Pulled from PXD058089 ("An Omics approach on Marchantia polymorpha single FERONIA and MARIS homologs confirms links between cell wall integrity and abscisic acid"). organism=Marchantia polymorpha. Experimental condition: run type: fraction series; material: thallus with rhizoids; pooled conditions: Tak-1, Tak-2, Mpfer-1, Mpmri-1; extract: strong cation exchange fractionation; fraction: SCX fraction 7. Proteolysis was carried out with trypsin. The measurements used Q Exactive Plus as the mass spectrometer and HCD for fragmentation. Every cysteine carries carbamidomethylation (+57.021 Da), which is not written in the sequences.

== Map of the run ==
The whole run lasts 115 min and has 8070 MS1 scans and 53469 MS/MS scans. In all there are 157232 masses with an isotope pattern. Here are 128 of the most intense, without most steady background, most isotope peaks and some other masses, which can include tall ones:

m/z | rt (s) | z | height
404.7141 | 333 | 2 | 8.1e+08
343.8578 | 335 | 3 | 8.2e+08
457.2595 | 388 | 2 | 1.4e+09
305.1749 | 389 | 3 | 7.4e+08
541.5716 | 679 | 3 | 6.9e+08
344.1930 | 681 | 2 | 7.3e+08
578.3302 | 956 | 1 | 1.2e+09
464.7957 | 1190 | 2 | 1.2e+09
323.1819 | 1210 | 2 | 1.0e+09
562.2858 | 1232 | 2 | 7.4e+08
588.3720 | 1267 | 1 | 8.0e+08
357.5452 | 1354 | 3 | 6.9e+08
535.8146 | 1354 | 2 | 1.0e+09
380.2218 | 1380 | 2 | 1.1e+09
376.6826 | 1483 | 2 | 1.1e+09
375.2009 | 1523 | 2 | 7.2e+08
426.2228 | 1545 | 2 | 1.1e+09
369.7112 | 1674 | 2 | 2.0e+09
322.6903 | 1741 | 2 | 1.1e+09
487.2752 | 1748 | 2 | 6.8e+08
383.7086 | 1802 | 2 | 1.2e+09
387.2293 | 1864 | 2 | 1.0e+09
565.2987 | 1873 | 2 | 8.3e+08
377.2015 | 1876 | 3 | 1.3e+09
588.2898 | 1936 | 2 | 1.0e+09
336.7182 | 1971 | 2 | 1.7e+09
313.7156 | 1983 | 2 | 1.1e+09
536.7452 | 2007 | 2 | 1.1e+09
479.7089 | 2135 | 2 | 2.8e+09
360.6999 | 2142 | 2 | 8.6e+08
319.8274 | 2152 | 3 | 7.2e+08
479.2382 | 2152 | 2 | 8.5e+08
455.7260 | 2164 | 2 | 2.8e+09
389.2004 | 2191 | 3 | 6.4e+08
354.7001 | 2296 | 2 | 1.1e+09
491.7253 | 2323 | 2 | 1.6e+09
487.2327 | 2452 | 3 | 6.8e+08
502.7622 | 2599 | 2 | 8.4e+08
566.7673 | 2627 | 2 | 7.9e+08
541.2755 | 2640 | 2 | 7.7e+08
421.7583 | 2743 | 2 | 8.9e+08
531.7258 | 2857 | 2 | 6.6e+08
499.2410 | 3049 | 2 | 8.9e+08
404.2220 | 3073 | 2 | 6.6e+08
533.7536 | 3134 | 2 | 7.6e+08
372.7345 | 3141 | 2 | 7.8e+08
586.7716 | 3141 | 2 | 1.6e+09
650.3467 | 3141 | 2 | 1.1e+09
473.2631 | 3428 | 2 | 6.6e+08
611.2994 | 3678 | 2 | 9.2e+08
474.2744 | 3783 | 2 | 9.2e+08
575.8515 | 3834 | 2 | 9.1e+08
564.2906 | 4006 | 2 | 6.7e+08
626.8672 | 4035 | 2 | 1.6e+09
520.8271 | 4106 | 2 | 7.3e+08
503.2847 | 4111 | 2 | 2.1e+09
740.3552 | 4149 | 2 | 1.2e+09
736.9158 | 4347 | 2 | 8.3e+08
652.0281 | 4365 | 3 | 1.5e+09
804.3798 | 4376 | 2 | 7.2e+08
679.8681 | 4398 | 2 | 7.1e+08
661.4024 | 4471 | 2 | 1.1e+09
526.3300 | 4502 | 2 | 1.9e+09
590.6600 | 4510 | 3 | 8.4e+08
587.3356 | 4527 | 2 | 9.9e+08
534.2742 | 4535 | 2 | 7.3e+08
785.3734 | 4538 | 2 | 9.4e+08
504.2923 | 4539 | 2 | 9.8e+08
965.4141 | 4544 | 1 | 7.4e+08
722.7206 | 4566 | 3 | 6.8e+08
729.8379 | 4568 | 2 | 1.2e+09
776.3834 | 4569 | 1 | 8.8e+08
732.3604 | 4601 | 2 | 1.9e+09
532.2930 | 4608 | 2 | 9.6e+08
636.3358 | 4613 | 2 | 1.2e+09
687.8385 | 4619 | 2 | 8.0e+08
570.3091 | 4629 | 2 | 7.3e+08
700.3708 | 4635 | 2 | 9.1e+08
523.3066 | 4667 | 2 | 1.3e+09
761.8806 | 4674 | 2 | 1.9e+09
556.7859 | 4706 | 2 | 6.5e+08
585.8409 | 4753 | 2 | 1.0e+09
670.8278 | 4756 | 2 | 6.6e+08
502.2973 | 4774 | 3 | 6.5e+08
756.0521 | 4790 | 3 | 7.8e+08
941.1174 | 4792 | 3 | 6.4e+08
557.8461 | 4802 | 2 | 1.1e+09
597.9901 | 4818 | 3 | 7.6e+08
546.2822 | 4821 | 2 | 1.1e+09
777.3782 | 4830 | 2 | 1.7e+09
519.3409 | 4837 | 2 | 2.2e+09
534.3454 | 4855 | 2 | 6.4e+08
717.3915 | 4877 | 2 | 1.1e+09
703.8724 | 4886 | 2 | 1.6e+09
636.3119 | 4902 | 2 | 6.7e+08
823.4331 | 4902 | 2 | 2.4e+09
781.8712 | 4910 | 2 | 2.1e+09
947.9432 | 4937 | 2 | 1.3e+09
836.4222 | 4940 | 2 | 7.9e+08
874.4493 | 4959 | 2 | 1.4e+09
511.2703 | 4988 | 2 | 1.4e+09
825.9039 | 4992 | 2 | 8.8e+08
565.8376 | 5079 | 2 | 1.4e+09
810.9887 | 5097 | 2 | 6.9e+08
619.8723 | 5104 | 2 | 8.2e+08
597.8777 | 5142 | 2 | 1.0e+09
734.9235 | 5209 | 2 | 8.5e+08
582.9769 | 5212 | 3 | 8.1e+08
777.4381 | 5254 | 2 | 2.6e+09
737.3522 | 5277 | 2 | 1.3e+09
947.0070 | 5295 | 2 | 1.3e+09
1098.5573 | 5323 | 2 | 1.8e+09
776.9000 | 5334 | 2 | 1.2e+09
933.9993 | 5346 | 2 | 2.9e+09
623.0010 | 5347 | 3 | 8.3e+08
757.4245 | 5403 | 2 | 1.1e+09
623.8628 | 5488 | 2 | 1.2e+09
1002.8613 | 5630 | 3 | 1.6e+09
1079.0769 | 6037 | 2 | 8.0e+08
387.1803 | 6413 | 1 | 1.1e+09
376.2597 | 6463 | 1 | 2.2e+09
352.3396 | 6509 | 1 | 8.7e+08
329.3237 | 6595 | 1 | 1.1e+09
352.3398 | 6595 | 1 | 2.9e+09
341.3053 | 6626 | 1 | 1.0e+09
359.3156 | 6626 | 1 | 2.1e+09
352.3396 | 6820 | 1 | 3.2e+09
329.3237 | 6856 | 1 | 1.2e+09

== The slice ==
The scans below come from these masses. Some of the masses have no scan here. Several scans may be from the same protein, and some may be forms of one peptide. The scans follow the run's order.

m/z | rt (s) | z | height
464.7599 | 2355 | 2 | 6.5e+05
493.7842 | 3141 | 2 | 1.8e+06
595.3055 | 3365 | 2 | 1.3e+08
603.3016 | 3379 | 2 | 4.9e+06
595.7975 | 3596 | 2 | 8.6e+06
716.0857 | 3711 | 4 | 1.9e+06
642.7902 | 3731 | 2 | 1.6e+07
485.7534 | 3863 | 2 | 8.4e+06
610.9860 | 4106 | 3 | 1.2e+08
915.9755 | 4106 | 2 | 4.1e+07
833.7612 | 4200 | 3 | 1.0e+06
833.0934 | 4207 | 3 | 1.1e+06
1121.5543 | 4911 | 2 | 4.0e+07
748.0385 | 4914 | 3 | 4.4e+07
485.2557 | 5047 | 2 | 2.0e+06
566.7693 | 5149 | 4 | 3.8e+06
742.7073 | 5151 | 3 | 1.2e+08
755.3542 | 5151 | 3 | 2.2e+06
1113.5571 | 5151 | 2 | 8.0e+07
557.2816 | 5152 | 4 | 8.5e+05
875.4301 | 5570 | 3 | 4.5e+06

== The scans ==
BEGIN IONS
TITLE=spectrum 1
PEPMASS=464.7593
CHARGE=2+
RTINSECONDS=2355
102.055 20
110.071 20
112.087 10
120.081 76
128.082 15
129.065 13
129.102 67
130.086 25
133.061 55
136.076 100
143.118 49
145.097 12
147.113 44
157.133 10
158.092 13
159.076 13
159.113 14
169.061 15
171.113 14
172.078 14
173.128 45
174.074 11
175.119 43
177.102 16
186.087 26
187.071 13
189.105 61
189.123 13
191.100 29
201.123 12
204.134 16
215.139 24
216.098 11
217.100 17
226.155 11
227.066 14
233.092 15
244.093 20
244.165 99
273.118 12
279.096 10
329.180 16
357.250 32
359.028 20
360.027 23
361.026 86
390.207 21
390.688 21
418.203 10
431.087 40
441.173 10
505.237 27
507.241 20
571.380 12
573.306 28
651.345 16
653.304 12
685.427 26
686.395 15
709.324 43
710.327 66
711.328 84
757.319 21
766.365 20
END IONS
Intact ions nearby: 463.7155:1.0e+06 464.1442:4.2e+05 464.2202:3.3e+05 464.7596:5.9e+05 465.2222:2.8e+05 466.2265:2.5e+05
Top candidate: DQNTILPK (probable, 90%)
From: Bet v I/Major latex protein domain-containing protein (AXG93_4776s1200, A0A176VV36)
Peak assignments:
244.17 → y2
129.10 → y1-H2O
147.11 → y1
357.25 → y3
685.43 → y6
130.09 → y1-NH3
244.09 → b2
227.07 → b2-NH3
571.38 → y5
226.16 → y2-H2O
216.10 → a2
441.17 → b4-H2O

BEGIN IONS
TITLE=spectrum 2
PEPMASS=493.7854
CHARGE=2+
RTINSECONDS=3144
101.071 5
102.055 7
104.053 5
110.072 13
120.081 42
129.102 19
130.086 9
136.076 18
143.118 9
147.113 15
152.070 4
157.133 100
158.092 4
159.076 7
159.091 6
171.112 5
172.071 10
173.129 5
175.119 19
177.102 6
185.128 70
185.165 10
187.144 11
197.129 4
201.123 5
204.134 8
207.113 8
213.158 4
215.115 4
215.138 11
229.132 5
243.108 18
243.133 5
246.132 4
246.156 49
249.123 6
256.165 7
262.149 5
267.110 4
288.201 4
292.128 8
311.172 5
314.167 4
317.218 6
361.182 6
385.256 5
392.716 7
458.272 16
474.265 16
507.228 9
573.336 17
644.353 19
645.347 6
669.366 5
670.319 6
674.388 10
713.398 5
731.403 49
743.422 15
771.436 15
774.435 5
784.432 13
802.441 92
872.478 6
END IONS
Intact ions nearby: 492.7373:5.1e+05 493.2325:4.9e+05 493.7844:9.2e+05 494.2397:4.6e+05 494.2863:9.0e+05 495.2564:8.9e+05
Top candidate: ALAGTVLDAR (confident, 99%)
From: Uncharacterized protein (AXG93_412s1300, A0A176VPL9)
Peak assignments:
157.13 → a2
802.44 → y8
185.13 → b2
731.40 → y7
246.16 → y2
175.12 → y1
573.34 → y5
474.27 → y4
784.43 → y8-H2O
185.17 → int(VL-CO)
674.39 → y6
256.17 → b3
159.08 → int(GT)
392.72 → y8-H2O++
361.18 → y3
201.12 → int(TV)
713.40 → y7-H2O
229.13 → y2-NH3
173.13 → int(TV-CO)
213.16 → int(VL)
158.09 → y1-NH3
Probably co-isolated: NGAVWPSVR, 2+, precursor 493.26. Ions: b2 172.07, b3 243.11, y4 458.27, y5 644.35, y6 743.42

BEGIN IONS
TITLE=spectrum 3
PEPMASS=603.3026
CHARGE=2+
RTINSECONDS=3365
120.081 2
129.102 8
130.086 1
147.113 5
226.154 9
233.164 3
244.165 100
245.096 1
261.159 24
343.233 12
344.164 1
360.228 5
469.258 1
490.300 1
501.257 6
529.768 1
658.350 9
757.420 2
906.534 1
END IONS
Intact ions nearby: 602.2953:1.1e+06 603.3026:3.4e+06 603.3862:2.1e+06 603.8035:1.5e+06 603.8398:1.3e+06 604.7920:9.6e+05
Top candidate: FGPM(+15.99)VPNGGSVK (probable, 90%)
From: Bet v I/Major latex protein domain-containing protein (AXG93_4776s1200, A0A176VV36)
Peak assignments:
658.35 → y7
129.10 → y1-H2O
501.26 → y10++
147.11 → y1
757.42 → y8
120.08 → immonium F
529.77 → y11++
130.09 → y1-NH3
469.26 → y10-CH4SO++

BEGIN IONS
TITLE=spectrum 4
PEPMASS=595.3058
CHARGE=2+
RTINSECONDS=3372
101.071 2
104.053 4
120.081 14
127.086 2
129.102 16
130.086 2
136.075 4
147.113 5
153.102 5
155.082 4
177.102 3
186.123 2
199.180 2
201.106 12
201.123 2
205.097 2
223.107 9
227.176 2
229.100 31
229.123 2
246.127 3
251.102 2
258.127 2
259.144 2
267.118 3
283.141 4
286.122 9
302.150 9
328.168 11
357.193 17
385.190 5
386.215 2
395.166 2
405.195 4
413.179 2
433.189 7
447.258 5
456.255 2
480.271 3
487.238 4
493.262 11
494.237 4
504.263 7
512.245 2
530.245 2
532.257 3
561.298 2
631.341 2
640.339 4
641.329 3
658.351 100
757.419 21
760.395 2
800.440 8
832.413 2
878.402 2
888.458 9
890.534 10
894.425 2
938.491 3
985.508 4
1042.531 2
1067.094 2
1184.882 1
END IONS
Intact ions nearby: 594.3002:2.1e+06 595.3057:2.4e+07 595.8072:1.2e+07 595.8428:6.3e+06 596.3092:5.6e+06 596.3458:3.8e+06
Against scan 3, this peptide measures about 15.99 Da lighter. Shared peaks include scan 3's y1, y7 and y8. Moved by the same mass, divided by the ion's charge: that scan's y10++ to 493.26.
Top candidate: FGPMVPNGGSVK (confident, 99%)
From: Bet v I/Major latex protein domain-containing protein (AXG93_4776s1200, A0A176VV36)
Peak assignments:
658.35 → y7
229.10 → int(PM)
757.42 → y8
129.10 → y1-H2O
120.08 → immonium F
201.11 → int(PM-CO)
493.26 → y10++
328.17 → int(PMV)
302.15 → b3
888.46 → y9
286.12 → int(GPM)
433.19 → b4
504.26 → a5
385.19 → int(GPMV)
447.26 → y5
147.11 → y1
155.08 → int(GP)
985.51 → y10
405.20 → a4
104.05 → immonium M
640.34 → y7-H2O
641.33 → y7-NH3
532.26 → b5
177.10 → a2
561.30 → y6
1042.53 → y11
130.09 → y1-NH3
127.09 → int(GP-CO)
413.18 → int(PNGGS)
205.10 → b2
512.25 → int(PNGGSV)

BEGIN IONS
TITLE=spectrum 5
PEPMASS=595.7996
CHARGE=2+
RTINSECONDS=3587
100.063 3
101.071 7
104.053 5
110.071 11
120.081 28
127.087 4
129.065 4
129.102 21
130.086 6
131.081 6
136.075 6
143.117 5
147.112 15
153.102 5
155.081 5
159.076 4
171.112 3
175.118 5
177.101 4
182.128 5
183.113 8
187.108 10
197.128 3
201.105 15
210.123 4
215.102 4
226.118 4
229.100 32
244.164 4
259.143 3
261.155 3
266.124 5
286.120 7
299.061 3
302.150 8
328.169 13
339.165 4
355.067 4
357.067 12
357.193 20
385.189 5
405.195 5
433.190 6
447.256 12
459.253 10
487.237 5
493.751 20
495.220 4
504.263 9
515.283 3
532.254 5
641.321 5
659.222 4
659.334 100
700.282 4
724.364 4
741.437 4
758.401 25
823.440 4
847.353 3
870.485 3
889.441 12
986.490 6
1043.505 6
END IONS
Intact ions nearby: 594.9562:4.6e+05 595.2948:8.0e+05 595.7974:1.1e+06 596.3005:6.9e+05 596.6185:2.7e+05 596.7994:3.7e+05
Compared with scan 4, the neutral mass is about 0.99 Da heavier. The peaks in common include that scan's b3, b4, b5, y1 and y5. Shifted by that mass, divided by the ion's charge: that scan's y7 to 659.33, y8 to 758.40, y9 to 889.44, y10 to 986.49, y10++ to 493.75.
Top candidate: FGPMVPN(+0.98)GGSVK (confident, 98%)
From: Bet v I/Major latex protein domain-containing protein (AXG93_4776s1200, A0A176VV36)
Peak assignments:
659.33 → y7
229.10 → int(PM)
120.08 → immonium F
758.40 → y8
129.10 → y1-H2O
493.75 → y10++
147.11 → y1
201.11 → int(PM-CO)
328.17 → int(PMV)
889.44 → y9
447.26 → y5
187.11 → int(SV)
504.26 → a5
302.15 → b3
286.12 → int(GPM)
433.19 → b4
1043.51 → y11
986.49 → y10
130.09 → y1-NH3
385.19 → int(GPMV)
532.25 → b5
155.08 → int(GP)
104.05 → immonium M
405.20 → a4
641.32 → y7-H2O
127.09 → int(GP-CO)
177.10 → a2
197.13 → int(VP)

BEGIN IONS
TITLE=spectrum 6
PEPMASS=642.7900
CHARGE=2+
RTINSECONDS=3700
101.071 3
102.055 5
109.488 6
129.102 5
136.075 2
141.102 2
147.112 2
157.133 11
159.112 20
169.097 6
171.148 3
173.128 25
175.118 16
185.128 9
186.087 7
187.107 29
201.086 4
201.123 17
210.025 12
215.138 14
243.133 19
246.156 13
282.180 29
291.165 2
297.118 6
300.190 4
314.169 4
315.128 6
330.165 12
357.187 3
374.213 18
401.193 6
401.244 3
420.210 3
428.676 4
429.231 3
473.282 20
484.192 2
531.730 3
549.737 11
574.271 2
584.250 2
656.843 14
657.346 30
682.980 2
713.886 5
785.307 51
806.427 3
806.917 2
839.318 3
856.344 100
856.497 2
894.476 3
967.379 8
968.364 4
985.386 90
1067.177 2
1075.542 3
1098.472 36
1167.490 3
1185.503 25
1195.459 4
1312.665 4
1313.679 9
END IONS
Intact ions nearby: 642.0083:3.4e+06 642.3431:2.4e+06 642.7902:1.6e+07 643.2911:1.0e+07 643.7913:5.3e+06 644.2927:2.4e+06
Top candidate: no reliable match

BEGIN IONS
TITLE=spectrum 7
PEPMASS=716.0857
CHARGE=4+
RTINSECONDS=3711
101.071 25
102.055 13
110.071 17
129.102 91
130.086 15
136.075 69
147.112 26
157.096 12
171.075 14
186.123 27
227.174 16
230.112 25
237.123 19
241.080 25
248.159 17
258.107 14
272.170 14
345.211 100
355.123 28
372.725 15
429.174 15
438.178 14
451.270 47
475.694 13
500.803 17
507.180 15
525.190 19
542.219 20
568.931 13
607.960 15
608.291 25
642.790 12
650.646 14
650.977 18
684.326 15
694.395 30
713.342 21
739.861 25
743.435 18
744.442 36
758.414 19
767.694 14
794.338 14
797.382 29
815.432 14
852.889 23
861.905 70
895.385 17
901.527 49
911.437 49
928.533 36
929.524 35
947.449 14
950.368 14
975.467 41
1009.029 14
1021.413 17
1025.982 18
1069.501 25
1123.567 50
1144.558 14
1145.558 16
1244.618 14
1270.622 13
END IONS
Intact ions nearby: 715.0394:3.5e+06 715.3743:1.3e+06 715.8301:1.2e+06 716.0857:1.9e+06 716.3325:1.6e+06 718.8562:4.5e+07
Top candidate: QENSTYSTGAVEDAHFPHSDTQIPTK with an M+1 precursor (probable, 90%)
From: HRDC domain-containing protein (AXG93_4875s1180, A0A176WMV8)
Peak assignments:
345.21 → y3
129.10 → y1-H2O
861.91 → y15++
136.08 → immonium Y
1123.57 → y10
911.44 → y16++
975.47 → y18++
797.38 → y14++
355.12 → b3-NH3
147.11 → y1
1069.50 → y20++
101.07 → a1
241.08 → b2-NH3
230.11 → a2
608.29 → y16+++ isotope
713.34 → y20+++
542.22 → b5-H2O
1025.98 → y19++
650.98 → y18+++ isotope
1021.41 → b10-H2O
110.07 → immonium H
248.16 → y2
684.33 → y19+++
130.09 → y1-NH3
607.96 → y16+++
258.11 → b2
767.69 → y21+++
650.65 → y18+++
102.06 → immonium E

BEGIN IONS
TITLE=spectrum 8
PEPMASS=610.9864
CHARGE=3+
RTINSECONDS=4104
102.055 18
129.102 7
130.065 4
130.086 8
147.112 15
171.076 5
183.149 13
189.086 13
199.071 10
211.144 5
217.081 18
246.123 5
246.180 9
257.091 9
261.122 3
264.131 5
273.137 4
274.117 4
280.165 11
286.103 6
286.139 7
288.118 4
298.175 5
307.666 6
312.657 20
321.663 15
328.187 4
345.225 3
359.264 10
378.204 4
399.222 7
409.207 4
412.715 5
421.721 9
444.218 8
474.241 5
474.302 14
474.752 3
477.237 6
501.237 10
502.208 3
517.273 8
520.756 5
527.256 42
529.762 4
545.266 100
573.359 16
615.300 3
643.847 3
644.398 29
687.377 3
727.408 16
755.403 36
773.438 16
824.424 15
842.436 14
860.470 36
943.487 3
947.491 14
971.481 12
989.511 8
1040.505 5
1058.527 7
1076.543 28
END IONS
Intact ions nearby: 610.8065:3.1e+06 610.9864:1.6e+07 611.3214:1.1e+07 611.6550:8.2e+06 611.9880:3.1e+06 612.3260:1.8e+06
Top candidate: RESATPLSESEAVDLVK (confident, 99%)
From: Proteasome subunit beta (AXG93_154s1130, A0A176VI70)
Peak assignments:
545.27 → b5
527.26 → b5-H2O
860.47 → y8
755.40 → b7
644.40 → y6
1076.54 → y10
312.66 → b6-H2O++
217.08 → int(ES)
102.06 → immonium E
727.41 → a7
573.36 → y5
773.44 → y7
147.11 → y1
824.42 → b8-H2O
321.66 → b6++
842.44 → b8
189.09 → int(ES-CO)
183.15 → int(PL-CO)
971.48 → b9
280.17 → int(PLS-H2O)
199.07 → int(ES-H2O)
359.26 → y3
421.72 → b8++
246.18 → y2
989.51 → y9
444.22 → b4
517.27 → a5
130.09 → y1-NH3
399.22 → int(TPLS)
286.14 → int(AVD)
129.10 → y1-H2O
477.24 → b9-H2O++
211.14 → int(PL)
264.13 → b5-H2O++
298.18 → int(PLS)
520.76 → b10-H2O++
412.72 → b8-H2O++
1040.51 → b10-H2O
288.12 → int(ESA)
328.19 → int(VDL)
378.20 → b7++
529.76 → b10++
273.14 → b5++
943.49 → a9
643.85 → y12++

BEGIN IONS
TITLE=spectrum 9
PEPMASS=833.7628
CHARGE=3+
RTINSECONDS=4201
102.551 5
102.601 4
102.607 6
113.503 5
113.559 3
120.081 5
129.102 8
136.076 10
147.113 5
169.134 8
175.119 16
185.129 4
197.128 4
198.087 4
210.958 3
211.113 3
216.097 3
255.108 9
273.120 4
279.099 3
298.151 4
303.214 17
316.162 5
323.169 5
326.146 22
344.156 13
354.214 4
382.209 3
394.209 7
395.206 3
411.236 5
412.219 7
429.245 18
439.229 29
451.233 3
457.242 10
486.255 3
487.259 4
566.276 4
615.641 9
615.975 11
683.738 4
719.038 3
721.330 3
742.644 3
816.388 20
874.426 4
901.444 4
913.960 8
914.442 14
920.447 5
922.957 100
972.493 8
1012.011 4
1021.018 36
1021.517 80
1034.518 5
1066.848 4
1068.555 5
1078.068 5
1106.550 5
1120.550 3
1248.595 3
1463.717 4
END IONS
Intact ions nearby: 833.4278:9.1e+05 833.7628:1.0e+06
Top candidate: GGGTALPVPGGGLNTGASISGEQTDKR with an M+2 precursor (probable, 90%)
From: HRDC domain-containing protein (AXG93_4875s1180, A0A176WMV8)
Peak assignments:
922.96 → y19++
1021.52 → y21++ isotope
1021.02 → y21++
439.23 → b6-H2O
326.15 → b5-H2O
816.39 → y7-NH3
429.25 → a6
303.21 → y2
175.12 → y1
914.44 → y19-NH3++
344.16 → b5
457.24 → b6
255.11 → b4-H2O
913.96 → y19-H2O++
169.13 → int(PV-CO)
972.49 → y20++
920.45 → y8
316.16 → a5
1068.56 → y22-H2O++
874.43 → y18++
1012.01 → y21-H2O++
1463.72 → y14
197.13 → int(PV)
273.12 → b4
198.09 → int(NT-H2O)
185.13 → int(AL)
1120.55 → y10
382.21 → int(PGGGL)
216.10 → int(NT)

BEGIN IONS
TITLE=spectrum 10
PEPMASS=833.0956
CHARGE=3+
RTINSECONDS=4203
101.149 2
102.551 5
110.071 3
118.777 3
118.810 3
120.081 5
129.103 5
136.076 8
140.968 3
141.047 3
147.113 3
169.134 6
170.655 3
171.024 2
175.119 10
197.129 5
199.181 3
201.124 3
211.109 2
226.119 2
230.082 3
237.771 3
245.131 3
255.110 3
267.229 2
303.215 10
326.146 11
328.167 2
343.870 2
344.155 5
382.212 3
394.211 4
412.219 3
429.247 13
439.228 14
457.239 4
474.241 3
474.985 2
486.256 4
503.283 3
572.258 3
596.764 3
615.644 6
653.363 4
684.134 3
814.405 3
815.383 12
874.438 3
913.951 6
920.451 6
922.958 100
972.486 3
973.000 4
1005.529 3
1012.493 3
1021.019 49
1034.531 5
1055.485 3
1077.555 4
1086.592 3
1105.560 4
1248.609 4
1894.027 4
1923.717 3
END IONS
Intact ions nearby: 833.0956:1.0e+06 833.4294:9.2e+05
Top candidate: GGGTALPVPGGGLNTGASISGEQTDKR (probable, 90%)
From: HRDC domain-containing protein (AXG93_4875s1180, A0A176WMV8)
Peak assignments:
922.96 → y19++
1021.02 → y21++
439.23 → b6-H2O
429.25 → a6
326.15 → b5-H2O
175.12 → y1
303.22 → y2
169.13 → int(PV-CO)
920.45 → y8
913.95 → y19-H2O++
197.13 → int(PV)
344.16 → b5
1248.61 → y12
1077.56 → y22++
457.24 → b6
653.36 → b8
1012.49 → y21-NH3++
255.11 → b4-H2O
874.44 → y18++
972.49 → y20++
201.12 → int(SI)

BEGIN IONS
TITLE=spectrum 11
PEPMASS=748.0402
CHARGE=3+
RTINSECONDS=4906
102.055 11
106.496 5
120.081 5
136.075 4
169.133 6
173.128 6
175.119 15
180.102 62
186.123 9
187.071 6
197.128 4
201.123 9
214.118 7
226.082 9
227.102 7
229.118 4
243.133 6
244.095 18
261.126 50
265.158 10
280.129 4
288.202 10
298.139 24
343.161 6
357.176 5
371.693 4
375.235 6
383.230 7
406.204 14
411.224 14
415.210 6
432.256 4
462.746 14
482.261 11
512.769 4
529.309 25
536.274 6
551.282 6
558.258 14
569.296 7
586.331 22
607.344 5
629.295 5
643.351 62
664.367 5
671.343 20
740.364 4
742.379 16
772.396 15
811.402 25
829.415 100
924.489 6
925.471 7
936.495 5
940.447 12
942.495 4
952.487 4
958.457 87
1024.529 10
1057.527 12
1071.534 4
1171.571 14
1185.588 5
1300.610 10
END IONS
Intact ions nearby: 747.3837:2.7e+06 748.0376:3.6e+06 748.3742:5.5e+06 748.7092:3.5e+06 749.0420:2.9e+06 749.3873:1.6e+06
Top candidate: LM(+15.99)PEAIASIENVEGEGGPGSLR (confident, 99%)
From: Bet v I/Major latex protein domain-containing protein (AXG93_4776s1200, A0A176VV36)
Peak assignments:
829.42 → b8
958.46 → y10
643.35 → y7
261.13 → b2
811.40 → b8-H2O
529.31 → y5
298.14 → int(PEA)
586.33 → y6
671.34 → b6
244.10 → int(EN)
742.38 → b7
772.40 → y8
175.12 → y1
411.22 → int(PEAI)
406.20 → y9-H2O++
1171.57 → y12
558.26 → b5
1057.53 → y11
940.45 → y10-H2O
102.06 → immonium E
482.26 → int(PEAIA)
265.16 → y5++
1300.61 → y13
288.20 → y2
186.12 → int(NV-CO)
201.12 → int(SI)
226.08 → int(EN-H2O)
227.10 → int(PE)
214.12 → int(NV)
569.30 → int(PEAIAS)
187.07 → int(EG)
924.49 → b9-H2O
343.16 → int(ENV)
415.21 → y9++
173.13 → int(SI-CO)
243.13 → int(IE)
375.24 → y3
607.34 → b6-CH4SO
1185.59 → b11
357.18 → int(IEN)
229.12 → int(VE)
942.50 → b9
197.13 → b2-CH4SO
1071.53 → b10
432.26 → y4
280.13 → int(PEA-H2O)

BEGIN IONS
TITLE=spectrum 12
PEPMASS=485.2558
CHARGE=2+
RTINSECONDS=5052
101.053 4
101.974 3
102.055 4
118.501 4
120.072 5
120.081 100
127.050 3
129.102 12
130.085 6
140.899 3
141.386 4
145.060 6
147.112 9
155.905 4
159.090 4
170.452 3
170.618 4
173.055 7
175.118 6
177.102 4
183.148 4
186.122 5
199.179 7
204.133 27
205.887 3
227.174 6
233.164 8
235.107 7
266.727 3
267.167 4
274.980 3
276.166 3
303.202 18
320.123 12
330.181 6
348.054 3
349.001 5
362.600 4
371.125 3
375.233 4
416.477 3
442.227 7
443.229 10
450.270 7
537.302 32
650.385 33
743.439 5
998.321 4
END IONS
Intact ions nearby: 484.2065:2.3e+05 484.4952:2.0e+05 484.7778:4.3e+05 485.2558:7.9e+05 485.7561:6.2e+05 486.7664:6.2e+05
Top candidate: DGFLSFVGK (confident, 99%)
From: Uncharacterized protein (AXG93_412s1300, A0A176VPL9)
Peak assignments:
120.08 → immonium F
650.39 → y6
537.30 → y5
204.13 → y2
303.20 → y3
129.10 → y1-H2O
320.12 → b3
147.11 → y1
235.11 → int(SF)
450.27 → y4
173.06 → b2
145.06 → a2
130.09 → y1-NH3
186.12 → y2-H2O

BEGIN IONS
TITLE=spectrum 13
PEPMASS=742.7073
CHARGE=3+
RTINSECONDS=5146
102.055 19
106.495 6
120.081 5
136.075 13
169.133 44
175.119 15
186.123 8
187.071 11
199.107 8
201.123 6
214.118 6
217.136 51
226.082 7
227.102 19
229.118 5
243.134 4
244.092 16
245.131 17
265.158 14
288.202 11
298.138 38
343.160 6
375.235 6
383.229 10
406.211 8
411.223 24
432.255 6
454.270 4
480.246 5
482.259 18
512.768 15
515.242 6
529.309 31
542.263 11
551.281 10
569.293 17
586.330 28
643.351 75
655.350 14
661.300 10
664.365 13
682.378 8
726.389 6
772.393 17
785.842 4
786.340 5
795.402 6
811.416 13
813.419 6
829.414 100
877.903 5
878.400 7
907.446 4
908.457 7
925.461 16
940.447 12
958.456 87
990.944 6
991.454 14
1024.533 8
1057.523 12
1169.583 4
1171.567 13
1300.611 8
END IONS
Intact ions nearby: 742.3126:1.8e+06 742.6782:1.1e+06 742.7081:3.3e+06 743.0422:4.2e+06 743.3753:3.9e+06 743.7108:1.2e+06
Relative to scan 11, the neutral mass is about 16.00 Da lighter. The peaks in common include that scan's y5++, y6, y7, y8, y10, y11, y12 and y13. Moved by the same mass: scan 11's b2 to 245.13, b5 to 542.26, b6 to 655.35, b7 to 726.39, b8 to 813.42.
Top candidate: LMPEAIASIENVEGEGGPGSLR (confident, 99%)
From: Bet v I/Major latex protein domain-containing protein (AXG93_4776s1200, A0A176VV36)
Peak assignments:
829.41 → y9
958.46 → y10
643.35 → y7
217.14 → a2
298.14 → int(PEA)
529.31 → y5
586.33 → y6
411.22 → int(PEAI)
227.10 → int(PE)
102.06 → immonium E
482.26 → int(PEAIA)
569.29 → int(PEAIAS)
245.13 → b2
772.39 → y8
244.09 → int(EN)
175.12 → y1
265.16 → y5++
655.35 → b6
1171.57 → y12
940.45 → y10-H2O
1057.52 → y11
288.20 → y2
187.07 → int(EG)
542.26 → b5
186.12 → int(NV-CO)
199.11 → int(PE-CO)
1300.61 → y13
226.08 → int(EN-H2O)
813.42 → b8
201.12 → int(SI)
343.16 → int(ENV)
214.12 → int(NV)
726.39 → b7
795.40 → b8-H2O
375.24 → y3
432.26 → y4
229.12 → int(VE)
1169.58 → b11
243.13 → int(IE)

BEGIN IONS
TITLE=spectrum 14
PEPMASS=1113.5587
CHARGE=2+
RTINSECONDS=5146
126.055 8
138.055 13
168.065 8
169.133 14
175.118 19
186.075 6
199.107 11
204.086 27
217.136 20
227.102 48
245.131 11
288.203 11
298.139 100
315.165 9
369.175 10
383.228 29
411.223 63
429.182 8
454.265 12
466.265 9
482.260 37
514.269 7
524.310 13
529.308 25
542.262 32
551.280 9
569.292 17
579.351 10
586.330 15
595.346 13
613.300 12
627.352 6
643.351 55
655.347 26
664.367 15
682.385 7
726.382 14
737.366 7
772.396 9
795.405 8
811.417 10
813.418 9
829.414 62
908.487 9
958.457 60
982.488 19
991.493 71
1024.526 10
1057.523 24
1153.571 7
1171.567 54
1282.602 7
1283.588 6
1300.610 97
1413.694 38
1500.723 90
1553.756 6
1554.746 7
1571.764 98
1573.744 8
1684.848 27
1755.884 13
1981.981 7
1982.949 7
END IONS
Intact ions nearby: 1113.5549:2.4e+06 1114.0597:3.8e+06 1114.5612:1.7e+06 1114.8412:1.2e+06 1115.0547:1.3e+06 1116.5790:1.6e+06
The same neutral mass as scan 13, in a different charge state and at about the same time. The peaks in common include scan 13's y6, y7, y8, y9, y10, y11, y12 and y13.
Top candidate: LMPEAIASIENVEGEGGPGSLR (confident, 99%)
From: Bet v I/Major latex protein domain-containing protein (AXG93_4776s1200, A0A176VV36)
Peak assignments:
298.14 → int(PEA)
1571.76 → y16
1300.61 → y13
1500.72 → y15
991.49 → y20++
411.22 → int(PEAI)
829.41 → y9
958.46 → y10
643.35 → y7
1171.57 → y12
227.10 → int(PE)
1413.69 → y14
482.26 → int(PEAIA)
542.26 → b5
1684.85 → y17
655.35 → b6
529.31 → y5
1057.52 → y11
217.14 → a2
175.12 → y1
982.49 → y20-H2O++
569.29 → int(PEAIAS)
586.33 → y6
726.38 → b7
1755.88 → y18
199.11 → int(PE-CO)
288.20 → y2
245.13 → b2
813.42 → b8
908.49 → b9-H2O
772.40 → y8
795.41 → b8-H2O
429.18 → int(MPEA)
1554.75 → y16-NH3
514.27 → a5
1981.98 → y20
1282.60 → y13-H2O
1283.59 → y13-NH3
1553.76 → y16-H2O
627.35 → a6

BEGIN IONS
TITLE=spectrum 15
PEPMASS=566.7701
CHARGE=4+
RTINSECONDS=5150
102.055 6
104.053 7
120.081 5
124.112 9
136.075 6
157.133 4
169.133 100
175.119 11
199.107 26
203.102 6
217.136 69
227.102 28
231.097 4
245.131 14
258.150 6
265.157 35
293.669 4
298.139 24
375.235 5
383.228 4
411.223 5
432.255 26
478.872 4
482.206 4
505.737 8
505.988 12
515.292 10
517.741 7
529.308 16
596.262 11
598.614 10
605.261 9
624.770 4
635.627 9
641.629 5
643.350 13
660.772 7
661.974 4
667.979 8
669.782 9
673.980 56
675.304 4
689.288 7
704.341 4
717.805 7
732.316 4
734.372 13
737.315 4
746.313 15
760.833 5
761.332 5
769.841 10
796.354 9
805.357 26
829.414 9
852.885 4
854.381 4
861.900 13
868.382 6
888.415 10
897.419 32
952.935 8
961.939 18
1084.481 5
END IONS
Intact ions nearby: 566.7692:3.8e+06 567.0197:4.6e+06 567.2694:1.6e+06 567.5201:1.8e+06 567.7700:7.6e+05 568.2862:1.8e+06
Relative to scan 14, this peptide measures about 37.95 Da heavier. Shared peaks include scan 14's b2, y1, y5, y7 and y9.
Top candidate: LMPEAIASIENVEGEGGPGSLR + a calcium ion in place of two protons (+37.947 Da) (site open) (probable, 90%)
From: Bet v I/Major latex protein domain-containing protein (AXG93_4776s1200, A0A176VV36)
Peak assignments:
217.14 → a2
265.16 → y5++
897.42 → y18++
227.10 → int(PE)
432.26 → y4
199.11 → int(PE-CO)
805.36 → y16++
298.14 → int(PEA)
961.94 → y19++
529.31 → y5
245.13 → b2
861.90 → y17++
643.35 → y7
505.99 → y20++++ isotope
175.12 → y1
769.84 → y15++
888.42 → y18-H2O++
796.35 → y16-H2O++
829.41 → y9
605.26 → y12++
669.78 → y13++
505.74 → y20++++
952.94 → y19-H2O++
660.77 → y13-H2O++
717.81 → y14-NH3++
104.05 → immonium M
102.06 → immonium E
411.22 → int(PEAI)
761.33 → y15-NH3++
375.24 → y3
760.83 → y15-H2O++
293.67 → y6++

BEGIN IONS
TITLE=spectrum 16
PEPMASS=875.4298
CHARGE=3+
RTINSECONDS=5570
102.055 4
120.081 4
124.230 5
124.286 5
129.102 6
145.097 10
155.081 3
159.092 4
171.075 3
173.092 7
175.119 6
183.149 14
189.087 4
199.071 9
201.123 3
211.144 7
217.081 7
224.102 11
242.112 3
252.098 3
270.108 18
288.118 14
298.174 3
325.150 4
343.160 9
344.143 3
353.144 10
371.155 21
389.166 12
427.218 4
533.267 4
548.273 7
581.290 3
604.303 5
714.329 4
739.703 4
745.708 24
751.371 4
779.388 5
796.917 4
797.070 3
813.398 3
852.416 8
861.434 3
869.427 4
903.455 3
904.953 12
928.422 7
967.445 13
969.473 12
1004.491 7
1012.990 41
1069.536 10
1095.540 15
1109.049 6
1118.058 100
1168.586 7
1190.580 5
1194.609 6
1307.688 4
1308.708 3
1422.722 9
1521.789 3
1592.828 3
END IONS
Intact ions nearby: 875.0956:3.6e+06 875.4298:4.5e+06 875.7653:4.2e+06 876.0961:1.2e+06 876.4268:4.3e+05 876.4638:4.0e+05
Top candidate: ESATPLSESEAVDLVKDTFASAAER with an M+1 precursor (confident, 99%)
From: Proteasome subunit beta (AXG93_154s1130, A0A176VI70)
Peak assignments:
1118.06 → y21++
1012.99 → y19++
371.16 → b4-H2O
270.11 → b3-H2O
1095.54 → y10
183.15 → int(PL-CO)
288.12 → b3
967.45 → y9
389.17 → b4
904.95 → y17++
969.47 → y18++
1069.54 → y20++
145.10 → int(AT-CO)
1422.72 → y13
199.07 → b2-H2O
852.42 → y8
217.08 → b2
1168.59 → y22++
548.27 → y10++
173.09 → int(AT)
211.14 → int(PL)
1194.61 → y11
175.12 → y1
1109.05 → y21-H2O++
604.30 → y6
779.39 → y22+++
1307.69 → y12
189.09 → a2
533.27 → y5
796.92 → y15++
102.06 → a1
751.37 → y7
120.08 → immonium F
427.22 → int(PLSE)
861.43 → y16++
298.17 → int(PLS)
201.12 → int(LS)
1521.79 → y14
581.29 → b6-H2O
1592.83 → y15
155.08 → int(AT-H2O)

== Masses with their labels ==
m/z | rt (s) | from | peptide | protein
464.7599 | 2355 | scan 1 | DQNTILPK | Bet v I/Major latex protein domain-containing protein (A0A176VV36)
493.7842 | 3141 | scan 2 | ALAGTVLDAR | Uncharacterized protein (A0A176VPL9)
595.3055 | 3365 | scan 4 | FGPMVPNGGSVK | Bet v I/Major latex protein domain-containing protein (A0A176VV36)
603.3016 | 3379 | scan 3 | FGPM(+15.99)VPNGGSVK | Bet v I/Major latex protein domain-containing protein (A0A176VV36)
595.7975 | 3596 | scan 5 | FGPMVPN(+0.98)GGSVK | Bet v I/Major latex protein domain-containing protein (A0A176VV36)
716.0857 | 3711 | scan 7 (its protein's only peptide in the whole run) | QENSTYSTGAVEDAHFPHSDTQIPTK with an M+1 precursor | HRDC domain-containing protein (A0A176WMV8) (rests on one peptide)
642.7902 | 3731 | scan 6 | unknown | -
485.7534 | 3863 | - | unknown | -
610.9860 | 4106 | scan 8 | RESATPLSESEAVDLVK | Proteasome subunit beta (A0A176VI70)
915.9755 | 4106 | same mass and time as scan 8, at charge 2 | RESATPLSESEAVDLVK | Proteasome subunit beta (A0A176VI70)
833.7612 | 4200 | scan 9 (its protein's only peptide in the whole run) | GGGTALPVPGGGLNTGASISGEQTDKR with an M+2 precursor | HRDC domain-containing protein (A0A176WMV8) (rests on one peptide)
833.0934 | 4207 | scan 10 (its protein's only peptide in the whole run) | GGGTALPVPGGGLNTGASISGEQTDKR | HRDC domain-containing protein (A0A176WMV8) (rests on one peptide)
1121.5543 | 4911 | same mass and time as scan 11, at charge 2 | LM(+15.99)PEAIASIENVEGEGGPGSLR | Bet v I/Major latex protein domain-containing protein (A0A176VV36)
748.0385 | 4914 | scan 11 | LM(+15.99)PEAIASIENVEGEGGPGSLR | Bet v I/Major latex protein domain-containing protein (A0A176VV36)
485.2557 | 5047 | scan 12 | DGFLSFVGK | Uncharacterized protein (A0A176VPL9)
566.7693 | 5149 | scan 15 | LMPEAIASIENVEGEGGPGSLR and a calcium ion in place of two protons (+37.947 Da), position not fixed by the fragments | Bet v I/Major latex protein domain-containing protein (A0A176VV36)
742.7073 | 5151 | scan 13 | LMPEAIASIENVEGEGGPGSLR | Bet v I/Major latex protein domain-containing protein (A0A176VV36)
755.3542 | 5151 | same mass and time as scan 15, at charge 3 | LMPEAIASIENVEGEGGPGSLR and a calcium ion in place of two protons (+37.947 Da), position not fixed by the fragments | Bet v I/Major latex protein domain-containing protein (A0A176VV36)
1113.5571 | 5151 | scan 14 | LMPEAIASIENVEGEGGPGSLR | Bet v I/Major latex protein domain-containing protein (A0A176VV36)
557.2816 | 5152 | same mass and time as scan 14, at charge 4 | LMPEAIASIENVEGEGGPGSLR | Bet v I/Major latex protein domain-containing protein (A0A176VV36)
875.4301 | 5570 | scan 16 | ESATPLSESEAVDLVKDTFASAAER with an M+1 precursor | Proteasome subunit beta (A0A176VI70)

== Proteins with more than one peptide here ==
- Scans 1, 3, 4, 5, 11, 13, 14 and 15: 3 peptides of Bet v I/Major latex protein domain-containing protein (AXG93_4776s1200, A0A176VV36). These scans cover residues 23-52 and 56-67 of its 154 residues.
- Scans 2 and 12: 2 peptides of Uncharacterized protein (AXG93_412s1300, A0A176VPL9). These scans cover residues 198-216 of its 726 residues.
- Scans 7, 9 and 10: 2 peptides of HRDC domain-containing protein (AXG93_4875s1180, A0A176WMV8). These scans cover residues 718-743 and 945-971 of its 1111 residues.
- Scans 8 and 16: 2 peptides of Proteasome subunit beta (AXG93_154s1130, A0A176VI70). These scans cover residues 186-211 of its 239 residues.